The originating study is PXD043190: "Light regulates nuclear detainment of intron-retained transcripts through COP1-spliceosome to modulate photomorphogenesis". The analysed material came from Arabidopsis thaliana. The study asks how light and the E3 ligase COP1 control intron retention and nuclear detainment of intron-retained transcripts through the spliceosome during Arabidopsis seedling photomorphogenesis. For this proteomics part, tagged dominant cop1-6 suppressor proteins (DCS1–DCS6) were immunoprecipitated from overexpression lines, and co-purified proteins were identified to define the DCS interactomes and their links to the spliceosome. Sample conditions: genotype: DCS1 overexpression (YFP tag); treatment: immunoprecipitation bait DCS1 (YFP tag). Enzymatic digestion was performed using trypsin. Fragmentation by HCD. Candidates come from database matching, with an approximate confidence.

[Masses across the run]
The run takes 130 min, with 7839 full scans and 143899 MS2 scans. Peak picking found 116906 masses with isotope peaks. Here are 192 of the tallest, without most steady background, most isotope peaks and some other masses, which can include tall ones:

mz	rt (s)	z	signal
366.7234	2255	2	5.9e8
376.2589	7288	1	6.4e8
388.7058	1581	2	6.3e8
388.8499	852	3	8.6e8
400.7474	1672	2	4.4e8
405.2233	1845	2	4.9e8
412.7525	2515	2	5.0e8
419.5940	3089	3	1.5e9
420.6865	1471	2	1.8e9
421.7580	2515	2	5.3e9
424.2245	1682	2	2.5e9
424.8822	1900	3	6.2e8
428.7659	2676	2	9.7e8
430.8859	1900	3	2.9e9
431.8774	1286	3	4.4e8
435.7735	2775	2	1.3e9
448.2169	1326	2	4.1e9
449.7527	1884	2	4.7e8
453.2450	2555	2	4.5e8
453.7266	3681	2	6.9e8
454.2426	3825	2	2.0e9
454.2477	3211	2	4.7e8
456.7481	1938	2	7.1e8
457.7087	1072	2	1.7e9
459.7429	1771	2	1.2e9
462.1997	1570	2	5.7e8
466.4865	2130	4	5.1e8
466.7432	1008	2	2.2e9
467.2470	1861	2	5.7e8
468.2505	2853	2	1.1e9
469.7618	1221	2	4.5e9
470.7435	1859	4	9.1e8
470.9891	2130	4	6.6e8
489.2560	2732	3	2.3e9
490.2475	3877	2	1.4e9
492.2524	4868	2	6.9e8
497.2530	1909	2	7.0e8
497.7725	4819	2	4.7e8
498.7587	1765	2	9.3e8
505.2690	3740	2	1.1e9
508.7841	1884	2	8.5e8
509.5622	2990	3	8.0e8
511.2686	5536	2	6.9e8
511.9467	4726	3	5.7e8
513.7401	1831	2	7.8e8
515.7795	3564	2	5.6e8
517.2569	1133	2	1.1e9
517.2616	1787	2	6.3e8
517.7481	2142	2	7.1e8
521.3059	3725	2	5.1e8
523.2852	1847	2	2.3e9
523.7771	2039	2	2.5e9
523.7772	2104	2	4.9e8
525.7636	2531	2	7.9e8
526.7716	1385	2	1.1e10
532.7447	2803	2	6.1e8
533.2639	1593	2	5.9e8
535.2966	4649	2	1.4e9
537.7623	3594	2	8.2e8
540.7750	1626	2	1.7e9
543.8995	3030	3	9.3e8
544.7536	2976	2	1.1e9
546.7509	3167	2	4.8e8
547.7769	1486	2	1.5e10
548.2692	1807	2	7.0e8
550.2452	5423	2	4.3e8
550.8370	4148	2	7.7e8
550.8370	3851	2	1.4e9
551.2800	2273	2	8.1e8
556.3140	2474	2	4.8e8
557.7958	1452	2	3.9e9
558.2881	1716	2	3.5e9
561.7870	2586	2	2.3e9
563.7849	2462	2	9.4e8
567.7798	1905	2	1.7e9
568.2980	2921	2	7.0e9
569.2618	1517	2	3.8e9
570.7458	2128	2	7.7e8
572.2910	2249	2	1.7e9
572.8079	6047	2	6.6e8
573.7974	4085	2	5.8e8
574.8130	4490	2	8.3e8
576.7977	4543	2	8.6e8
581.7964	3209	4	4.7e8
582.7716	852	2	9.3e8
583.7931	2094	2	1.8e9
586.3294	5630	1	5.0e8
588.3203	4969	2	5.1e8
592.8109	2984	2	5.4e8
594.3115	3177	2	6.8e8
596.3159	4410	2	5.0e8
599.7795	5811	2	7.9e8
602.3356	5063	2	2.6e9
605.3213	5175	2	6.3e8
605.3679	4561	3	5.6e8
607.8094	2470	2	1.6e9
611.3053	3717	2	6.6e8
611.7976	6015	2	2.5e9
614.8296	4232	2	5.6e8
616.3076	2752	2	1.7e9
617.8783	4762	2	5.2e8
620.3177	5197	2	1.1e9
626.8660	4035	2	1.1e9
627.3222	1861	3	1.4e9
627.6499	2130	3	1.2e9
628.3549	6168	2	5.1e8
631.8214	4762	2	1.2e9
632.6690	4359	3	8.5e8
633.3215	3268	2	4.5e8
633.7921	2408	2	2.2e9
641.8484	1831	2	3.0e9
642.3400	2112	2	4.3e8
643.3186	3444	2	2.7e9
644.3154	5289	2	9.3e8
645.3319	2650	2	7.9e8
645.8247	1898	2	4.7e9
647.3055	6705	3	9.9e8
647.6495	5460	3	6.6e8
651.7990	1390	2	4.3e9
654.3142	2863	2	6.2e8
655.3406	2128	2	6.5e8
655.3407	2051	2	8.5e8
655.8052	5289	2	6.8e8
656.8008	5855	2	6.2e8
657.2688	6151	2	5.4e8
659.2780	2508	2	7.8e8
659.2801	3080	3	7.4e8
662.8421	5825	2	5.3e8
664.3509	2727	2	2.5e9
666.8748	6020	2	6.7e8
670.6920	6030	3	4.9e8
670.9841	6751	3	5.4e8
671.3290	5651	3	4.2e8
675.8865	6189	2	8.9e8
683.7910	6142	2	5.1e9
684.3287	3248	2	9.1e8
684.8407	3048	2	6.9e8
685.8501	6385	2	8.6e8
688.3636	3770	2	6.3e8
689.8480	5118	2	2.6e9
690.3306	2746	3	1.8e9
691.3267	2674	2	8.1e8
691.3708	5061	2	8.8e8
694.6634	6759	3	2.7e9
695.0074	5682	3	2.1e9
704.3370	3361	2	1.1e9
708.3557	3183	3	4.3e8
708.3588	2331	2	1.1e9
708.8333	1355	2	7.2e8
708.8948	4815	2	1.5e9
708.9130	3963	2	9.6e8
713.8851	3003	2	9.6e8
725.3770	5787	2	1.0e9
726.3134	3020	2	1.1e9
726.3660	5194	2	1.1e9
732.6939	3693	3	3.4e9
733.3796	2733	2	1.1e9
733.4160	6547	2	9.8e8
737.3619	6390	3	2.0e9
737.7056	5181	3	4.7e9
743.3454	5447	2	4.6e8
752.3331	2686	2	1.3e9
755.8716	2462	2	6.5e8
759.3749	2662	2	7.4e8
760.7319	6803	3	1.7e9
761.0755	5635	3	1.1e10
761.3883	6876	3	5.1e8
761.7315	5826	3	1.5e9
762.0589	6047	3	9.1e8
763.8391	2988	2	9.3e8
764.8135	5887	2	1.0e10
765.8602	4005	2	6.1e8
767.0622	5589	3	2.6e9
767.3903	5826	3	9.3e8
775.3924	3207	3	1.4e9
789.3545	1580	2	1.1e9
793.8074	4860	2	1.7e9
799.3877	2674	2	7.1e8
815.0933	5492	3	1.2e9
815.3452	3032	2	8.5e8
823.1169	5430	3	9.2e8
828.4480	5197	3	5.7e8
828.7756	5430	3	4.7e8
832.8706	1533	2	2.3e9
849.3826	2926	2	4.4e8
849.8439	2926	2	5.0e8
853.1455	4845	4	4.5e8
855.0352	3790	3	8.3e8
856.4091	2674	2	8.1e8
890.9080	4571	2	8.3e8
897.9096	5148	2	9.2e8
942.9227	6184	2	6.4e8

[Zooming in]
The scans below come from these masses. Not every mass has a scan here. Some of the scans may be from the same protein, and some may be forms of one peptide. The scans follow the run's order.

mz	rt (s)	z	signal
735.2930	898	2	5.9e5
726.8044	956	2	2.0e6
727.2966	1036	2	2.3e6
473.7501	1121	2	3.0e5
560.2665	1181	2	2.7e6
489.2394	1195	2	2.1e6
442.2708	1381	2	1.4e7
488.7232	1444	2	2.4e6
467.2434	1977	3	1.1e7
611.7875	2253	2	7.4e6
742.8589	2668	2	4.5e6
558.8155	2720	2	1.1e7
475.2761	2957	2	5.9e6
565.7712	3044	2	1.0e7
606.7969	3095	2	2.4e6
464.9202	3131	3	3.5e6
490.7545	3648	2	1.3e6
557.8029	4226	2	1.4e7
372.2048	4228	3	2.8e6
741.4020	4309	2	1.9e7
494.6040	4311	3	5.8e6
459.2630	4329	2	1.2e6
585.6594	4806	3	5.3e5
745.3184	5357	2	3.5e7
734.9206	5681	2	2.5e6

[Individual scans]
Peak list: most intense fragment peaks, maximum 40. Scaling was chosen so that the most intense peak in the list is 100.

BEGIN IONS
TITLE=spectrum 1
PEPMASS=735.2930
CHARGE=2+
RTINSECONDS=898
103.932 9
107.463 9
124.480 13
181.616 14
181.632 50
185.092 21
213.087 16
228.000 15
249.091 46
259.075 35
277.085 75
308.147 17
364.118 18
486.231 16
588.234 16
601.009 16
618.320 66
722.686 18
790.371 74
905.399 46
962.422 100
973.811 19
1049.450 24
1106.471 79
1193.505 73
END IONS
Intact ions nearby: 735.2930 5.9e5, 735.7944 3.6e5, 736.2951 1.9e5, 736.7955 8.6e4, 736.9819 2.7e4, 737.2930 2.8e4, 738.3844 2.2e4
Putative peptide: M[Oxidation]ESGSGN[Deamidated]GDSEVQR (near certain)
Protein: hypothetical protein (AT9943_LOCUS19623, A0A7G2FBV7) (or a close relative)
Peak assignments: 213.087 b2-CH4SO | 249.091 a2 | 259.075 b2-H2O | 277.085 b2 | 364.118 b3 | 618.320 y5 | 790.371 y7 | 905.399 y8 | 962.422 y9 | 1049.450 y10 | 1106.471 y11 | 1193.505 y12

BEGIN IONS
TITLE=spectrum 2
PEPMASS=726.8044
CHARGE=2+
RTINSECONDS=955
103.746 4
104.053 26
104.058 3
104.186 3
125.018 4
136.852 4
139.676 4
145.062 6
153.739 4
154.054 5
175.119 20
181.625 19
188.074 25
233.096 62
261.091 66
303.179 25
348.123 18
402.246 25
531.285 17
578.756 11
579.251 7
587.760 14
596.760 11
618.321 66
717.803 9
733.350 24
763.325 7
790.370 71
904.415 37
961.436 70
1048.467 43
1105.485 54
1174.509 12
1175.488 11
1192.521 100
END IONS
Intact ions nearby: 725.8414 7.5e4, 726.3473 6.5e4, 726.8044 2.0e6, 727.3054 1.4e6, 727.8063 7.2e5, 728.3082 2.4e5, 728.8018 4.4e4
Putative peptide: MESGSGNGDSEVQR (near certain)
Protein: hypothetical protein (AT9943_LOCUS19623, A0A7G2FBV7) (or a close relative)
Peak assignments: 104.053 imm(M) | 145.062 int(SG) | 175.119 y1 | 233.096 a2 | 261.091 b2 | 303.179 y2 | 348.123 b3 | 402.246 y3 | 531.285 y4 | 587.760 y12-H2O++ | 596.760 y12++ | 618.321 y5 | 717.803 precursor-H2O++ | 733.350 y6 | 790.370 y7 | 904.415 y8 | 961.436 y9 | 1048.467 y10 | 1105.485 y11 | 1174.509 y12-H2O | 1175.488 y12-NH3 | 1192.521 y12

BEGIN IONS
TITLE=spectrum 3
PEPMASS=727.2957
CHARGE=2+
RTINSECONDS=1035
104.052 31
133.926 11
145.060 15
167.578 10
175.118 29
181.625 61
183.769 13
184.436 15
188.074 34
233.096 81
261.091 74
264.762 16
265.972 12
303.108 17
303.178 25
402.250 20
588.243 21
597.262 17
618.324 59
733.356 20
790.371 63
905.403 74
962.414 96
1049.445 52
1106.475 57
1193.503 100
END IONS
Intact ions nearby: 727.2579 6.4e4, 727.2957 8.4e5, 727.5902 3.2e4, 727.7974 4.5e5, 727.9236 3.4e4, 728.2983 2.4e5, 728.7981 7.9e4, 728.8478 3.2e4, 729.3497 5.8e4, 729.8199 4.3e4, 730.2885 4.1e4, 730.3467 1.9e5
Compared with scan 2, this peptide measures about 0.98 Da heavier. Recurring here: that scan's b2, y1, y2, y3, y5, y6 and y7. Moved by the same mass: scan 2's y8 to 905.403, y9 to 962.414, y10 to 1049.445, y11 to 1106.475, y12 to 1193.503.
Putative peptide: MESGSGN[Deamidated]GDSEVQR (near certain)
Protein: hypothetical protein (AT9943_LOCUS19623, A0A7G2FBV7) (or a close relative)
Peak assignments: 104.052 imm(M) | 145.060 int(SG) | 175.118 y1 | 233.096 a2 | 261.091 b2 | 303.178 y2 | 402.250 y3 | 588.243 y12-H2O++ | 597.262 y12++ | 618.324 y5 | 733.356 y6 | 790.371 y7 | 905.403 y8 | 962.414 y9 | 1049.445 y10 | 1106.475 y11 | 1193.503 y12

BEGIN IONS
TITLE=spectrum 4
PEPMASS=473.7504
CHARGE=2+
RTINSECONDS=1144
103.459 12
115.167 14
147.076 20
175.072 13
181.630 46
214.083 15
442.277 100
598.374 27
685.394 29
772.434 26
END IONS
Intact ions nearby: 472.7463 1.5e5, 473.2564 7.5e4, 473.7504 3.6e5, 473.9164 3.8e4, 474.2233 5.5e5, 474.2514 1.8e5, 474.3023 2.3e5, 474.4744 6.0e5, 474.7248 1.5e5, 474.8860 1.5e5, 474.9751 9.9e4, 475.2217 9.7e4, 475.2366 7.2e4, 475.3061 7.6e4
Putative peptide: SSSSGVPVAR (very likely)
Protein: hypothetical protein (AT9943_LOCUS20588, A0A7G2FDU6)
Peak assignments: 147.076 a2 | 175.072 b2 | 442.277 y4 | 598.374 y6 | 685.394 y7 | 772.434 y8

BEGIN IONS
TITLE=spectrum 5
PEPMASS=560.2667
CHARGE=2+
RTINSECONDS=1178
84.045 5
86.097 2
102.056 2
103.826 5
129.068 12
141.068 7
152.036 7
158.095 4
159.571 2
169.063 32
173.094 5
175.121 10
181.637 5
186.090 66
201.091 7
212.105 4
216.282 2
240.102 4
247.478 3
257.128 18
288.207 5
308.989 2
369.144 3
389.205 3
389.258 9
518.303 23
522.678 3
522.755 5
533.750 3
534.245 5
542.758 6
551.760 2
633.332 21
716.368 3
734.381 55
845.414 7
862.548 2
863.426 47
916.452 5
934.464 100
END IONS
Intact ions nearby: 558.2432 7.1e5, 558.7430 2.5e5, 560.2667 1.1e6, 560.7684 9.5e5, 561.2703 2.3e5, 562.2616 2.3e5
Putative peptide: GQAETDETLR (near certain)
Protein: Alternative NAD(P)H-ubiquinone oxidoreductase C1, chloroplastic/mitochondrial (NDC1, Q8GXR9)
Peak assignments: 84.045 imm(E-H2O) | 86.097 imm(L/I) | 102.056 imm(E) | 158.095 a2 | 169.063 b2-NH3 | 173.094 int(AE-CO) | 175.121 y1 | 186.090 b2 | 201.091 int(AE) | 240.102 b3-NH3 | 257.128 b3 | 288.207 y2 | 369.144 b4-NH3 | 389.258 y3 | 518.303 y4 | 522.755 y9-H2O++ | 551.760 precursor-NH3++ | 633.332 y5 | 716.368 y6-H2O | 734.381 y6 | 845.414 y7-H2O | 863.426 y7 | 916.452 y8-H2O | 934.464 y8

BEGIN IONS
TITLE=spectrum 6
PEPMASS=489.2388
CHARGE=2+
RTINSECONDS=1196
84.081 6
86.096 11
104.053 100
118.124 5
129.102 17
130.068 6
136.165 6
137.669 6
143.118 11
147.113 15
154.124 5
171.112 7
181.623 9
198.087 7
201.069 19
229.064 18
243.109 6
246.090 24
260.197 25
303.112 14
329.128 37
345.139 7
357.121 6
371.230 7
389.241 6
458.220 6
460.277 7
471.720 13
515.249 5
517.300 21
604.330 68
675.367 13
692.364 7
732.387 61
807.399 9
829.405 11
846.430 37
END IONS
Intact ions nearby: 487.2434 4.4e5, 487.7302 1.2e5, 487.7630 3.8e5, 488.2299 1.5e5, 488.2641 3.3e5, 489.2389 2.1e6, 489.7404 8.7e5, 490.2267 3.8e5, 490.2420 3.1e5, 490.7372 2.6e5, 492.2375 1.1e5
Putative peptide: MNGASGAELK (near certain)
Protein: hypothetical protein (AT9943_LOCUS19623, A0A7G2FBV7) (or a close relative)
Peak assignments: 84.081 imm(K-NH3) | 86.096 imm(L/I) | 104.053 imm(M) | 129.102 y1-H2O | 147.113 y1 | 229.064 b2-NH3 | 243.109 int(NGA) | 246.090 b2 | 260.197 y2 | 303.112 b3 | 345.139 int(SGAE) | 357.121 b4-NH3 | 371.230 y3-H2O | 389.241 y3 | 460.277 y4 | 517.300 y5 | 604.330 y6 | 675.367 y7 | 732.387 y8 | 829.405 y9-NH3 | 846.430 y9

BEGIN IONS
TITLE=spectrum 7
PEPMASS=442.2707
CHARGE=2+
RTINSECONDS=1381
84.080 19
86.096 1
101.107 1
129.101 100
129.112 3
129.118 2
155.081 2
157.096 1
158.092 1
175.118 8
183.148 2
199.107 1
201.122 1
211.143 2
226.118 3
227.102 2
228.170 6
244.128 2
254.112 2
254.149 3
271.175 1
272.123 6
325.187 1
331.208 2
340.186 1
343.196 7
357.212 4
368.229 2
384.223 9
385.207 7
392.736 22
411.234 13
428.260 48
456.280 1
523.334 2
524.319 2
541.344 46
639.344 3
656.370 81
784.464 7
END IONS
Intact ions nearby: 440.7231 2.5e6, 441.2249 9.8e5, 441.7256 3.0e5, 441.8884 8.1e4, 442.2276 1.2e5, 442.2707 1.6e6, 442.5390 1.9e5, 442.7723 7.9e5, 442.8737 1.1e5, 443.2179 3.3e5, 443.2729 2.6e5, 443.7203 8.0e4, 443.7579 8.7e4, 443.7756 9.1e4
Putative peptide: VKDLPGVR (near certain)
Protein: Small ribosomal subunit protein uS12cz/uS12cy (rps12-A, P62126)
Peak assignments: 84.080 imm(K-NH3) | 86.096 imm(L/I) | 101.107 imm(K) | 129.101 int(GV-CO) | 129.112 imm(R) | 155.081 int(PG) | 157.096 int(GV) | 158.092 y1-NH3 | 175.118 y1 | 211.143 b2-NH3 | 228.170 b2 | 244.128 int(KD) | 254.149 int(PGV) | 271.175 y5++ | 325.187 b3-H2O | 331.208 y3 | 343.196 b3 | 357.212 int(KDL) | 384.223 y7-NH3++ | 392.736 y7++ | 411.234 y4-NH3 | 428.260 y4 | 456.280 b4 | 524.319 y5-NH3 | 541.344 y5 | 639.344 y6-NH3 | 656.370 y6 | 784.464 y7

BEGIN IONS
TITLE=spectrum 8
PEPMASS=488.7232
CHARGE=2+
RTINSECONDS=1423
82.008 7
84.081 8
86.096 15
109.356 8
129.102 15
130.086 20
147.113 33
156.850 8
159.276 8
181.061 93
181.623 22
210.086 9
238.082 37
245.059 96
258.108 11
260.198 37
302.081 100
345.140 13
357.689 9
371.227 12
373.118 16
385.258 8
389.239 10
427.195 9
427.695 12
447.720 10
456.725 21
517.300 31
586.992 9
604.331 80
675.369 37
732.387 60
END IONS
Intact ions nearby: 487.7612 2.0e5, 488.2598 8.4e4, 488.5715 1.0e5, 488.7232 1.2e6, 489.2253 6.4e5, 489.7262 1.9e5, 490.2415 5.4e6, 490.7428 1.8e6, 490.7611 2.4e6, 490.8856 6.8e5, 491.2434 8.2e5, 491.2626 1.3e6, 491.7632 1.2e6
Relative to scan 6, this peptide measures about 1.03 Da lighter. Shared peaks include scan 6's y1, y2, y3, y5, y6, y7 and y8. Moved by the same mass: scan 6's b2 to 245.059, b3 to 302.081.
Putative peptide: M[Oxidation]N[Ammonia-loss]GASGAELK (very likely)
Protein: hypothetical protein (AT9943_LOCUS19623, A0A7G2FBV7) (or a close relative)
Peak assignments: 84.081 imm(K-NH3) | 86.096 imm(L/I) | 129.102 y1-H2O | 130.086 y1-NH3 | 147.113 y1 | 181.061 b2-CH4SO | 238.082 b3-CH4SO | 245.059 b2 | 258.108 int(GAE) | 260.198 y2 | 302.081 b3 | 345.140 int(SGAE) | 357.689 y8-H2O++ | 371.227 y3-H2O | 373.118 b4 | 389.239 y3 | 456.725 precursor-CH4SO++ | 517.300 y5 | 604.331 y6 | 675.369 y7 | 732.387 y8

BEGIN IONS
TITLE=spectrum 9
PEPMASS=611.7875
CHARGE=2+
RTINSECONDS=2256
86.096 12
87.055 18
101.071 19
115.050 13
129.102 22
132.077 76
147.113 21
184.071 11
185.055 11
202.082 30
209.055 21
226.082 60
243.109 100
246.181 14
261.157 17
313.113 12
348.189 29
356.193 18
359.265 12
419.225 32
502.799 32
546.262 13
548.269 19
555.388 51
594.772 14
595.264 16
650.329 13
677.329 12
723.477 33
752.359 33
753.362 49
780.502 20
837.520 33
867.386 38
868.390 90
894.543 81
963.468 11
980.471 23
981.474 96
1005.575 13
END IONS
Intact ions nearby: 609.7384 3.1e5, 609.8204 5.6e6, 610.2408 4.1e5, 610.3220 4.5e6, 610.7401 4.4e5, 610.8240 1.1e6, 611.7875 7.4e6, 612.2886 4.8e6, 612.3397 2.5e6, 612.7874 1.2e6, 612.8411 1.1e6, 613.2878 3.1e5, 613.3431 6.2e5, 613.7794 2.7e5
Putative peptide: NQLDGFEASNK (near certain)
Protein: hypothetical protein (AT9943_LOCUS19623, A0A7G2FBV7) (or a close relative)
Peak assignments: 86.096 imm(L/I) | 87.055 a1 | 101.071 imm(Q) | 129.102 y1-H2O | 147.113 y1 | 226.082 b2-NH3 | 243.109 b2 | 261.157 y2 | 348.189 y3 | 356.193 b3 | 419.225 y4 | 548.269 y5 | 677.329 y6-H2O | 752.359 y7 | 867.386 y8 | 980.471 y9

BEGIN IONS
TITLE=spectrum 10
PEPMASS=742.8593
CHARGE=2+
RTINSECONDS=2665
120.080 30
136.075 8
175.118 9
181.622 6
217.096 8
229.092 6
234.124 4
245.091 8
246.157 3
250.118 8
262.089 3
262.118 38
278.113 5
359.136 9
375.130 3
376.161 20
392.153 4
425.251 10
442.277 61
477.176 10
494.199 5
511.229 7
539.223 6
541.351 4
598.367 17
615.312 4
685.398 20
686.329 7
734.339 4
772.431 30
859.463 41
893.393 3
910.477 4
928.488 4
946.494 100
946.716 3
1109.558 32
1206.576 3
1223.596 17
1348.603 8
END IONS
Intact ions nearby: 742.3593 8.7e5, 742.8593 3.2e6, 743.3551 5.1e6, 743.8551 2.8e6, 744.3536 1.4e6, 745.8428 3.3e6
Against scan 4, this peptide measures about 538.22 Da heavier. Shared peaks include that scan's y4, y6, y7 and y8.
Putative peptide: FNNYSSSSGVPVAR (near certain)
Protein: hypothetical protein (AT9943_LOCUS20588, A0A7G2FDU6)
Peak assignments: 120.080 imm(F) | 136.075 imm(Y) | 175.118 y1 | 229.092 int(NN) | 234.124 a2 | 245.091 b2-NH3 | 246.157 y2 | 250.118 int(NY-CO) | 262.118 b2 | 278.113 int(NY) | 359.136 b3-NH3 | 376.161 b3 | 392.153 int(NNY) | 425.251 y4-NH3 | 442.277 y4 | 511.229 a4 | 539.223 b4 | 541.351 y5 | 598.367 y6 | 685.398 y7 | 734.339 precursor-NH3++ | 772.431 y8 | 859.463 y9 | 928.488 y10-H2O | 946.494 y10 | 1109.558 y11 | 1206.576 y12-NH3 | 1223.596 y12

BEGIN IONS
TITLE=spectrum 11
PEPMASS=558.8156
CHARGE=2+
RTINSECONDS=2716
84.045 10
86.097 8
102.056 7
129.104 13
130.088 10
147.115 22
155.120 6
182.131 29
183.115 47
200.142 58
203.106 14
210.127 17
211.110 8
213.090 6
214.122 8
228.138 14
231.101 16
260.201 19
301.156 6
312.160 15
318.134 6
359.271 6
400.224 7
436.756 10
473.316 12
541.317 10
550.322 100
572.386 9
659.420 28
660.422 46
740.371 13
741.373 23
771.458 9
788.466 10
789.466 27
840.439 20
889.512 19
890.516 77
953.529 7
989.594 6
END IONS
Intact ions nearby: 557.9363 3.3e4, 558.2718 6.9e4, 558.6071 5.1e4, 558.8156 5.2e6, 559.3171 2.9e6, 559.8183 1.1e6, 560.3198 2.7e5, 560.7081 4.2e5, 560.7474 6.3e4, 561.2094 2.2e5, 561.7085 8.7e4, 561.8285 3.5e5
Putative peptide: QVTESVNVLK (near certain)
Protein: hypothetical protein (AT9943_LOCUS1560, A0A7G2DXL7)
Peak assignments: 84.045 imm(E-H2O) | 86.097 imm(L/I) | 102.056 imm(E) | 129.104 y1-H2O | 130.088 y1-NH3 | 147.115 y1 | 200.142 a2 | 210.127 b2-H2O | 211.110 b2-NH3 | 228.138 b2 | 260.201 y2 | 301.156 int(SVN) | 312.160 b3-NH3 | 318.134 int(TES) | 359.271 y3 | 400.224 int(SVNV) | 473.316 y4 | 572.386 y5 | 659.420 y6 | 740.371 b7-H2O | 788.466 y7 | 889.512 y8

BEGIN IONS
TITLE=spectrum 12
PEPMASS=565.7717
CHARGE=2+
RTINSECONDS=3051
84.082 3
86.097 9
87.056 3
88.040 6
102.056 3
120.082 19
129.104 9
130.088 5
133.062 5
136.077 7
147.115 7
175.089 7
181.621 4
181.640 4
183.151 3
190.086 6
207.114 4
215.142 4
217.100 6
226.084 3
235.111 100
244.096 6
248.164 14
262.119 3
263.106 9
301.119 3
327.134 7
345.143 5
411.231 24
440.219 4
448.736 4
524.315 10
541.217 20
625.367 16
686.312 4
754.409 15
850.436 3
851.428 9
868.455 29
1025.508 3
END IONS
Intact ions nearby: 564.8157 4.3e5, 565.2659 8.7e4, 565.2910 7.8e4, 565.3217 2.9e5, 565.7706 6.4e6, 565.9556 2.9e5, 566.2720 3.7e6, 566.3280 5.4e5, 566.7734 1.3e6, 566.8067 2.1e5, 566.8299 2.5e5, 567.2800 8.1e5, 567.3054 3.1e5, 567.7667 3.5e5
Putative peptide: none found

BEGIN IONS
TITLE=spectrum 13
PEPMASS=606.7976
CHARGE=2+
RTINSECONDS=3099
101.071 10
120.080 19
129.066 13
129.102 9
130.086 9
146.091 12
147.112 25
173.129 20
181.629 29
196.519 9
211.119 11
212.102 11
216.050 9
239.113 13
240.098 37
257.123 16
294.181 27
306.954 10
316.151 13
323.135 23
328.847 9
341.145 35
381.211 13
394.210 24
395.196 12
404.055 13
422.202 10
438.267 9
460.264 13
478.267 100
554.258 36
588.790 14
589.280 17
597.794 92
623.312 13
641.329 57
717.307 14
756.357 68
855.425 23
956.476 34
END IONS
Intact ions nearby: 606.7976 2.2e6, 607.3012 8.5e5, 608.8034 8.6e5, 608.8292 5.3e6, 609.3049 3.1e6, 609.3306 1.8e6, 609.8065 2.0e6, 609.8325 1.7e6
Putative peptide: QQTVDYPSFK (near certain)
Protein: hypothetical protein (AT9943_LOCUS19623, A0A7G2FBV7) (or a close relative)
Peak assignments: 101.071 a1 | 120.080 imm(F) | 129.102 y1-H2O | 130.086 y1-NH3 | 147.112 y1 | 239.113 b2-H2O | 240.098 b2-NH3 | 257.123 b2 | 294.181 y2 | 316.151 int(TVD) | 341.145 b3-NH3 | 381.211 y3 | 478.267 y4 | 554.258 b5-H2O | 597.794 precursor-H2O++ | 641.329 y5 | 756.357 y6 | 855.425 y7 | 956.476 y8

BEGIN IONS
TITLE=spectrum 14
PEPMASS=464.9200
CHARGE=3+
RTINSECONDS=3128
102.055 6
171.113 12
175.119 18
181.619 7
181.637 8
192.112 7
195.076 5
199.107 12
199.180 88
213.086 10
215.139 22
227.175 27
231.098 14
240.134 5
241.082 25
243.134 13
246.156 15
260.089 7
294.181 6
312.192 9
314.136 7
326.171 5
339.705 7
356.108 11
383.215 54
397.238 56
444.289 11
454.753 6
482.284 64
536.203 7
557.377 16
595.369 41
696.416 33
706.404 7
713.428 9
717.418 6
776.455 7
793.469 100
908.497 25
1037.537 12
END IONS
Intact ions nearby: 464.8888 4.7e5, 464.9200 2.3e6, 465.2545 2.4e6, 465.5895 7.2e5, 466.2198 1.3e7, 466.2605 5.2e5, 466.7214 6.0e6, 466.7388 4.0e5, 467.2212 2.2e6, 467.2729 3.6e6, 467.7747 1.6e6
Putative peptide: LLEEDPTLVHAR (near certain)
Protein: Serine/threonine-protein kinase VIK (VIK, Q9XI87)
Peak assignments: 102.055 imm(E) | 171.113 int(PT-CO) | 175.119 y1 | 192.112 y3++ | 199.107 int(PT) | 199.180 a2 | 213.086 int(DP) | 215.139 int(TL) | 227.175 b2 | 243.134 int(LE) | 246.156 y2 | 294.181 int(PTL-H2O) | 312.192 int(PTL) | 314.136 int(DPT) | 339.705 y6-H2O++ | 383.215 y3 | 397.238 y7++ | 454.753 y8++ | 482.284 y4 | 595.369 y5 | 696.416 y6 | 793.469 y7 | 908.497 y8 | 1037.537 y9

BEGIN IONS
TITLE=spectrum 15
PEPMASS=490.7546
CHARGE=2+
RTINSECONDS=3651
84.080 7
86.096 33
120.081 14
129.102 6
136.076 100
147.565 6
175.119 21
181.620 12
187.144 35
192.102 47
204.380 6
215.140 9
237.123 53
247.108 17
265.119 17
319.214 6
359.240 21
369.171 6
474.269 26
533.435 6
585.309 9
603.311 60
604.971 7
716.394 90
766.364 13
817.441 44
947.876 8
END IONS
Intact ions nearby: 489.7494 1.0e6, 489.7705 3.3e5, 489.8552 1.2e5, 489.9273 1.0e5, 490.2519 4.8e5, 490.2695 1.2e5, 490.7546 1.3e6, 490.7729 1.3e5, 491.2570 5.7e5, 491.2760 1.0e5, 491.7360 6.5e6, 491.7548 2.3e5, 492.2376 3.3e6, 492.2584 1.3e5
Putative peptide: YTLEDAIR (near certain)
Protein: Alternative NAD(P)H-ubiquinone oxidoreductase C1, chloroplastic/mitochondrial (NDC1, Q8GXR9)
Peak assignments: 86.096 imm(L/I) | 136.076 imm(Y) | 175.119 y1 | 187.144 int(TL-CO) | 215.140 int(TL) | 237.123 a2 | 247.108 b2-H2O | 265.119 b2 | 359.240 y3 | 474.269 y4 | 603.311 y5 | 716.394 y6 | 817.441 y7

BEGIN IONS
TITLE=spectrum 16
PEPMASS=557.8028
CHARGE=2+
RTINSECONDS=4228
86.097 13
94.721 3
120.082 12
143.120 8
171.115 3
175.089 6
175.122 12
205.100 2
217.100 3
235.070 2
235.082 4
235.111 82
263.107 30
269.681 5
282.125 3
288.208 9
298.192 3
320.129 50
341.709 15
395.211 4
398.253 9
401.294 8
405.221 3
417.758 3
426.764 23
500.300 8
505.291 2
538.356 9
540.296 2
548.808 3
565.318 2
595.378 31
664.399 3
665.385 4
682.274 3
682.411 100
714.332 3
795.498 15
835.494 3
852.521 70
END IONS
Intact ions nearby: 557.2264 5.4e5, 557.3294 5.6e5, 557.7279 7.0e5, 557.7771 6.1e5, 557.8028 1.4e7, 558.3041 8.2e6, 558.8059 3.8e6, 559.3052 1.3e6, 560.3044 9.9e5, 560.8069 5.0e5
Putative peptide: DFGLSGHILR (near certain)
Protein: Small ribosomal subunit protein uS14c (rps14, P56804)
Peak assignments: 86.097 imm(L/I) | 120.082 imm(F) | 143.120 int(GL-CO) | 171.115 int(GL) | 175.122 y1 | 205.100 int(FG) | 235.111 a2 | 263.107 b2 | 282.125 int(SGH) | 288.208 y2 | 298.192 y5++ | 320.129 b3 | 341.709 y6++ | 395.211 int(LSGH) | 398.253 y7++ | 401.294 y3 | 405.221 int(FGLS) | 417.758 y8-H2O++ | 426.764 y8++ | 500.300 y9++ | 538.356 y4 | 548.808 precursor-H2O++ | 595.378 y5 | 664.399 y6-H2O | 665.385 y6-NH3 | 682.411 y6 | 714.332 b7 | 795.498 y7 | 835.494 y8-NH3 | 852.521 y8

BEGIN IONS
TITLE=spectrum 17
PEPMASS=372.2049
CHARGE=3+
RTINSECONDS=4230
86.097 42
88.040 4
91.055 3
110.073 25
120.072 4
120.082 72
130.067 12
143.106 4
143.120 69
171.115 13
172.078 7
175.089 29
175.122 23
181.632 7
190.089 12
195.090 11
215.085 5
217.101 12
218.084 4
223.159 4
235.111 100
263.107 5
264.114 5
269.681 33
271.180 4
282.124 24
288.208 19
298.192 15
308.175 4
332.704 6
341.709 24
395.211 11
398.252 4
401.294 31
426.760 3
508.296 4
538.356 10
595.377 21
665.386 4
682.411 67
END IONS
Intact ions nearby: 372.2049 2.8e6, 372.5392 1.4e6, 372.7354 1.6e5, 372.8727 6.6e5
Same neutral mass as scan 16, in a different charge state and at about the same time. Shared peaks include scan 16's y3, y4, y5, y5++, y6, y6++, y7++ and y8++.
Putative peptide: DFGLSGHILR (near certain)
Protein: Small ribosomal subunit protein uS14c (rps14, P56804)
Peak assignments: 86.097 imm(L/I) | 88.040 a1 | 110.073 imm(H) | 120.082 imm(F) | 143.120 int(GL-CO) | 171.115 int(GL) | 175.122 y1 | 195.090 int(GH) | 235.111 a2 | 263.107 b2 | 264.114 int(SGH-H2O) | 269.681 y4++ | 271.180 y2-NH3 | 282.124 int(SGH) | 288.208 y2 | 298.192 y5++ | 308.175 int(GHI) | 332.704 y6-H2O++ | 341.709 y6++ | 395.211 int(LSGH) | 398.252 y7++ | 401.294 y3 | 426.760 y8++ | 538.356 y4 | 595.377 y5 | 665.386 y6-NH3 | 682.411 y6

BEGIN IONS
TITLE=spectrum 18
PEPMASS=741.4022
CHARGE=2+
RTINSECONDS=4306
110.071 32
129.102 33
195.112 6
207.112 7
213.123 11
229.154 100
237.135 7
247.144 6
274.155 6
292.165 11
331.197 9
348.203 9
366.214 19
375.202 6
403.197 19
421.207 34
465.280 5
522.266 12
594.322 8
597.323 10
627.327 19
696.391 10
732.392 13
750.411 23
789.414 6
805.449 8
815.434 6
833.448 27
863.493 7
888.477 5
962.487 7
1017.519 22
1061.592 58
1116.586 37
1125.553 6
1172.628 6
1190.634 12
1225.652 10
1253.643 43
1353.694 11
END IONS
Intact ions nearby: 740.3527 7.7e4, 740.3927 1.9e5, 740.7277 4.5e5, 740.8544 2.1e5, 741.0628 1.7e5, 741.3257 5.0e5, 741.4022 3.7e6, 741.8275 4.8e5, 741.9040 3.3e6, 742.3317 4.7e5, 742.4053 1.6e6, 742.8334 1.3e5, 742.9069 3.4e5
Putative peptide: KYEPTIGVEVHPL (near certain)
Protein: hypothetical protein (AT9943_LOCUS19623, A0A7G2FBV7) (or a close relative)
Peak assignments: 110.071 imm(H) | 229.154 y2 | 237.135 int(VH) | 274.155 b2-H2O | 292.165 b2 | 348.203 y3-H2O | 366.214 y3 | 403.197 b3-H2O | 421.207 b3 | 465.280 y4 | 594.322 y5 | 597.323 int(PTIGVE) | 627.327 b11++ | 732.392 b6 | 750.411 y7 | 789.414 b7 | 863.493 y8 | 888.477 b8 | 1017.519 b9 | 1061.592 y10 | 1116.586 b10 | 1172.628 y11-H2O | 1190.634 y11 | 1225.652 a11 | 1253.643 b11 | 1353.694 y12

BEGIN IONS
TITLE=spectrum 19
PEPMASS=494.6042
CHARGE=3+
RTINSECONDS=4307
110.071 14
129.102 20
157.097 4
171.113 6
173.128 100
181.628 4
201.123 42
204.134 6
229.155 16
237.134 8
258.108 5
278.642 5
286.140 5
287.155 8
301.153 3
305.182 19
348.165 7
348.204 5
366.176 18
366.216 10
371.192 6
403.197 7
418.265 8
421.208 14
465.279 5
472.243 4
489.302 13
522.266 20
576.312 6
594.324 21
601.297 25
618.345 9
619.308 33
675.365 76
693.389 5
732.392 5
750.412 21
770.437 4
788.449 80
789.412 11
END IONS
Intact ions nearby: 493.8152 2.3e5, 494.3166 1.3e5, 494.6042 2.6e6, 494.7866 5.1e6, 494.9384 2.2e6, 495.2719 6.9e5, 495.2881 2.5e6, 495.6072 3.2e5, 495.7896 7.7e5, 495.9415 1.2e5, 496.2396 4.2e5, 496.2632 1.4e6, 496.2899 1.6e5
Same neutral mass as scan 18, at another charge and at about the same time. Recurring here: that scan's b3, b6, b7, y2, y3, y4, y5 and y7.
Putative peptide: KYEPTIGVEVHPL (near certain)
Protein: hypothetical protein (AT9943_LOCUS19623, A0A7G2FBV7) (or a close relative)
Peak assignments: 110.071 imm(H) | 229.155 y2 | 286.140 int(GVE) | 301.153 b5-H2O++ | 348.165 int(EVH-H2O) | 348.204 y3-H2O | 366.176 int(EVH) | 366.216 y3 | 403.197 b3-H2O | 421.208 b3 | 465.279 y4 | 576.312 y5-H2O | 594.324 y5 | 601.297 b5-H2O | 619.308 b5 | 693.389 y6 | 732.392 b6 | 750.412 y7 | 789.412 b7

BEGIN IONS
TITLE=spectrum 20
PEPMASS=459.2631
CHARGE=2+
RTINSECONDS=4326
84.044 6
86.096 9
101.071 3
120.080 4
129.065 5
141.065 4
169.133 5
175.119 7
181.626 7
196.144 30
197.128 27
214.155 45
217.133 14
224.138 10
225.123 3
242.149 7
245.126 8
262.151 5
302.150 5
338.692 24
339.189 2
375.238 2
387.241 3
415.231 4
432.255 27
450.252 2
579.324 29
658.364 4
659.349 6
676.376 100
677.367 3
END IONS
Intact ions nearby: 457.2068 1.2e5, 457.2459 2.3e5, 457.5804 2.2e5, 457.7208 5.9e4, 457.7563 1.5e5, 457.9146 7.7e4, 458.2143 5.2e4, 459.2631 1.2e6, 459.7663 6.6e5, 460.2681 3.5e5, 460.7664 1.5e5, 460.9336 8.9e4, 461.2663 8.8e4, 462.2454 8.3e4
Putative peptide: QLPFGLSR (near certain)
Protein: Fe-S cluster assembly factor HCF101, chloroplastic (HCF101, Q6STH5)
Peak assignments: 84.044 imm(Q-NH3) | 86.096 imm(L/I) | 101.071 a1 | 120.080 imm(F) | 175.119 y1 | 214.155 a2 | 224.138 b2-H2O | 225.123 b2-NH3 | 242.149 b2 | 245.126 y2-NH3 | 262.151 y2 | 302.150 int(PFG) | 338.692 y6++ | 375.238 y3 | 415.231 y4-NH3 | 432.255 y4 | 579.324 y5 | 658.364 y6-H2O | 659.349 y6-NH3 | 676.376 y6

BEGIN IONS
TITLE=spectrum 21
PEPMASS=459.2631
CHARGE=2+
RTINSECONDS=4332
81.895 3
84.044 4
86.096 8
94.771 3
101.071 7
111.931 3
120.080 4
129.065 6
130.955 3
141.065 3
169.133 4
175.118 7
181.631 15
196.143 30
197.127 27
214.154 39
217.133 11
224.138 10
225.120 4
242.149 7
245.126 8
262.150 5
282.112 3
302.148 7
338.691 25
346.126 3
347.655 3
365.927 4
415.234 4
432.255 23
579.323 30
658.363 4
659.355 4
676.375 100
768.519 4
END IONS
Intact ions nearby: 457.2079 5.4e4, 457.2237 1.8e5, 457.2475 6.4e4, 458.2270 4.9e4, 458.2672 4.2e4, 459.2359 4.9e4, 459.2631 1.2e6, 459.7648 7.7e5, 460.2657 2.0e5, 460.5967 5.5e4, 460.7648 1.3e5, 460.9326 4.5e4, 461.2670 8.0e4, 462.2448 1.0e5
The same precursor as scan 20 and at about the same time. The peaks in common include scan 20's b2, y1, y2, y4, y5, y6 and y6++.
Putative peptide: QLPFGLSR (near certain)
Protein: Fe-S cluster assembly factor HCF101, chloroplastic (HCF101, Q6STH5)
Peak assignments: 84.044 imm(Q-NH3) | 86.096 imm(L/I) | 101.071 a1 | 120.080 imm(F) | 175.118 y1 | 214.154 a2 | 224.138 b2-H2O | 225.120 b2-NH3 | 242.149 b2 | 245.126 y2-NH3 | 262.150 y2 | 302.148 int(PFG) | 338.691 y6++ | 415.234 int(LPFG) | 432.255 y4 | 579.323 y5 | 658.363 y6-H2O | 659.355 y6-NH3 | 676.375 y6

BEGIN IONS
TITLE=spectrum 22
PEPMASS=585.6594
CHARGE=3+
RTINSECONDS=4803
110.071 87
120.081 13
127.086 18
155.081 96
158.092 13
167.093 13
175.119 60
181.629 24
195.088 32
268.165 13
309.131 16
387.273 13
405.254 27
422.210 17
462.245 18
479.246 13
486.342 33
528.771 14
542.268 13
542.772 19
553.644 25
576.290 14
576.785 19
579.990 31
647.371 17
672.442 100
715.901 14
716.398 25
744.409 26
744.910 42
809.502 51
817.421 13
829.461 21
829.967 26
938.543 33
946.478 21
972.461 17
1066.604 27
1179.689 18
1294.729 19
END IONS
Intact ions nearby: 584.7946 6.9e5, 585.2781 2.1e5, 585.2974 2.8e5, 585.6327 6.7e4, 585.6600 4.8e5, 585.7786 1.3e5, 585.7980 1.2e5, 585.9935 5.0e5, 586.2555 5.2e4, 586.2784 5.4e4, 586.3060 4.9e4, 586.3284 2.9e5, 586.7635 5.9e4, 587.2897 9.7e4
Putative peptide: PGIGHNLQEHSVVLVR (near certain)
Protein: Small ribosomal subunit protein uS12cz/uS12cy (rps12-A, P62126)
Peak assignments: 110.071 imm(H) | 127.086 a2 | 155.081 b2 | 158.092 y1-NH3 | 167.093 int(GH-CO) | 175.119 y1 | 195.088 int(GH) | 268.165 b3 | 309.131 int(GHN) | 387.273 y3 | 405.254 y7++ | 462.245 b5 | 486.342 y4 | 542.268 b10++ | 576.290 b6 | 576.785 b11-H2O++ | 579.990 precursor-NH3+++ | 647.371 y11++ | 672.442 y6 | 715.901 y12++ | 744.409 y13++ | 744.910 y13++ M+1 | 809.502 y7 | 829.461 y15++ | 829.967 y15++ M+1 | 938.543 y8 | 946.478 b9 | 1066.604 y9 | 1179.689 y10

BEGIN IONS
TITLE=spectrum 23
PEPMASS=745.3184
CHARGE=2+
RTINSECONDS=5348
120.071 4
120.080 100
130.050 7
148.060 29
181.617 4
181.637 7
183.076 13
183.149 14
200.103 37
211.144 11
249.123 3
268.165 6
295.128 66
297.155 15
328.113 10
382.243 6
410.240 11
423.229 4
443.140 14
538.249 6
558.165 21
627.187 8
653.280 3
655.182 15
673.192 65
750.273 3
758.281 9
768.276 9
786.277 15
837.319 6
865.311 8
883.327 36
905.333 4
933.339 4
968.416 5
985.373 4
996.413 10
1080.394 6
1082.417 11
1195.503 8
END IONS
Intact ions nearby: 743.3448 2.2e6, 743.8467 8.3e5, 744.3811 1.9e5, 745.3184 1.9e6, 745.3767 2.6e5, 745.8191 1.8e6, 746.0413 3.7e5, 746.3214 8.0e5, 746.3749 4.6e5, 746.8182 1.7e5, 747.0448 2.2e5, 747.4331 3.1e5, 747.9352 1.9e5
Putative peptide: AQPLPDDDDDIFE (near certain)
Protein: hypothetical protein (AT9943_LOCUS19623, A0A7G2FBV7)
Peak assignments: 120.080 imm(F) | 130.050 y1-H2O | 148.060 y1 | 183.076 b2-NH3 | 183.149 int(PL-CO) | 200.103 b2 | 211.144 int(PL) | 295.128 y2 | 297.155 b3 | 328.113 int(PDD) | 382.243 a4 | 410.240 b4 | 443.140 int(PDDD) | 538.249 int(PLPDD) | 558.165 int(PDDDD) | 653.280 int(PLPDDD) | 673.192 int(PDDDDD) | 1080.394 y9 | 1082.417 b10 | 1195.503 b11

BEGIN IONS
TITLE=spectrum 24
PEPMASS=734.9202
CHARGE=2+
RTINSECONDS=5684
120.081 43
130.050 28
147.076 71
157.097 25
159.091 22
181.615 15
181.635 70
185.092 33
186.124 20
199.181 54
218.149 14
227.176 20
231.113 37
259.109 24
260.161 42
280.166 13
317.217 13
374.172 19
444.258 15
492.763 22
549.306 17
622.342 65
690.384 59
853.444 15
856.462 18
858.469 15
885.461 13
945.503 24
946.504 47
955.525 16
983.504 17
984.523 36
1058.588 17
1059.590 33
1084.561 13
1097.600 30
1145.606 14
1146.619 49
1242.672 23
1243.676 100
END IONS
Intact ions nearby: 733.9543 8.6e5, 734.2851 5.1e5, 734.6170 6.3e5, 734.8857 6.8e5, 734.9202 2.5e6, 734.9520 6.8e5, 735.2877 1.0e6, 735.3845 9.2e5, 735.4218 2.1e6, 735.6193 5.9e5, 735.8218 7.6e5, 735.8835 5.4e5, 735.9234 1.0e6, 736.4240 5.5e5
Putative peptide: ILPSLSDDRLVIQ (near certain)
Protein: Serine/threonine-protein kinase VIK (VIK, Q9XI87)
Peak assignments: 130.050 y1-NH3 | 147.076 y1 | 199.181 a2 | 227.176 b2 | 260.161 y2 | 858.469 y7 | 945.503 y8 | 1058.588 y9 | 1242.672 y11

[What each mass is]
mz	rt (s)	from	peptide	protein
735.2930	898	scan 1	M[Oxidation]ESGSGN[Deamidated]GDSEVQR	hypothetical protein (A0A7G2FBV7) (or a close relative)
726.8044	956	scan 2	MESGSGNGDSEVQR	hypothetical protein (A0A7G2FBV7) (or a close relative)
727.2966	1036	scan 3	MESGSGN[Deamidated]GDSEVQR	hypothetical protein (A0A7G2FBV7) (or a close relative)
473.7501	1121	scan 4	SSSSGVPVAR	hypothetical protein (A0A7G2FDU6)
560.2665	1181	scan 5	GQAETDETLR	NDC1
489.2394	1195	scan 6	MNGASGAELK	hypothetical protein (A0A7G2FBV7) (or a close relative)
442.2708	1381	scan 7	VKDLPGVR	rps12-A
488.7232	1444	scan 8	M[Oxidation]N[Ammonia-loss]GASGAELK	hypothetical protein (A0A7G2FBV7) (or a close relative)
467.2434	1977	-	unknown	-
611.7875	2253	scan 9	NQLDGFEASNK	hypothetical protein (A0A7G2FBV7) (or a close relative)
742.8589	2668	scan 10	FNNYSSSSGVPVAR	hypothetical protein (A0A7G2FDU6)
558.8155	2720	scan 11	QVTESVNVLK	hypothetical protein (A0A7G2DXL7)
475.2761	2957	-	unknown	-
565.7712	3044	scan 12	unknown	-
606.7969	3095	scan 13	QQTVDYPSFK	hypothetical protein (A0A7G2FBV7) (or a close relative)
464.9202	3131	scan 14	LLEEDPTLVHAR	VIK
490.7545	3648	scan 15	YTLEDAIR	NDC1
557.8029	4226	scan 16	DFGLSGHILR	rps14
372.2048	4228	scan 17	DFGLSGHILR	rps14
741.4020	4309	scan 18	KYEPTIGVEVHPL	hypothetical protein (A0A7G2FBV7) (or a close relative)
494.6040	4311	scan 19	KYEPTIGVEVHPL	hypothetical protein (A0A7G2FBV7) (or a close relative)
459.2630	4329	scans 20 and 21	QLPFGLSR	HCF101
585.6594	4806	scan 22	PGIGHNLQEHSVVLVR	rps12-A
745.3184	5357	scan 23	AQPLPDDDDDIFE	hypothetical protein (A0A7G2FBV7)
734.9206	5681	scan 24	ILPSLSDDRLVIQ	VIK

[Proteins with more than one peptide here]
- Scans 1, 2, 3, 6, 8, 9, 13, 18, 19 and 23: 6 peptides of hypothetical protein (AT9943_LOCUS19623, A0A7G2FBV7). These scans cover residues 250-263, 270-280, 343-352, 405-414, 440-452 and 608-620 of its 620 residues. 5 of the peptides could also come from a close relative.
- Scans 4 and 10: 2 peptides of hypothetical protein (AT9943_LOCUS20588, A0A7G2FDU6). These scans cover residues 524-537 of its 843 residues.
- Scans 5 and 15: 2 peptides of Alternative NAD(P)H-ubiquinone oxidoreductase C1, chloroplastic/mitochondrial (NDC1, Q8GXR9). These scans cover residues 220-227 and 375-384 of its 519 residues.
- Scans 7 and 22: 2 peptides of Small ribosomal subunit protein uS12cz/uS12cy (rps12-A, P62126). These scans cover residues 68-83 and 87-94 of its 123 residues.
- Scans 14 and 24: 2 peptides of Serine/threonine-protein kinase VIK (VIK, Q9XI87). These scans cover residues 56-67 and 191-203 of its 438 residues.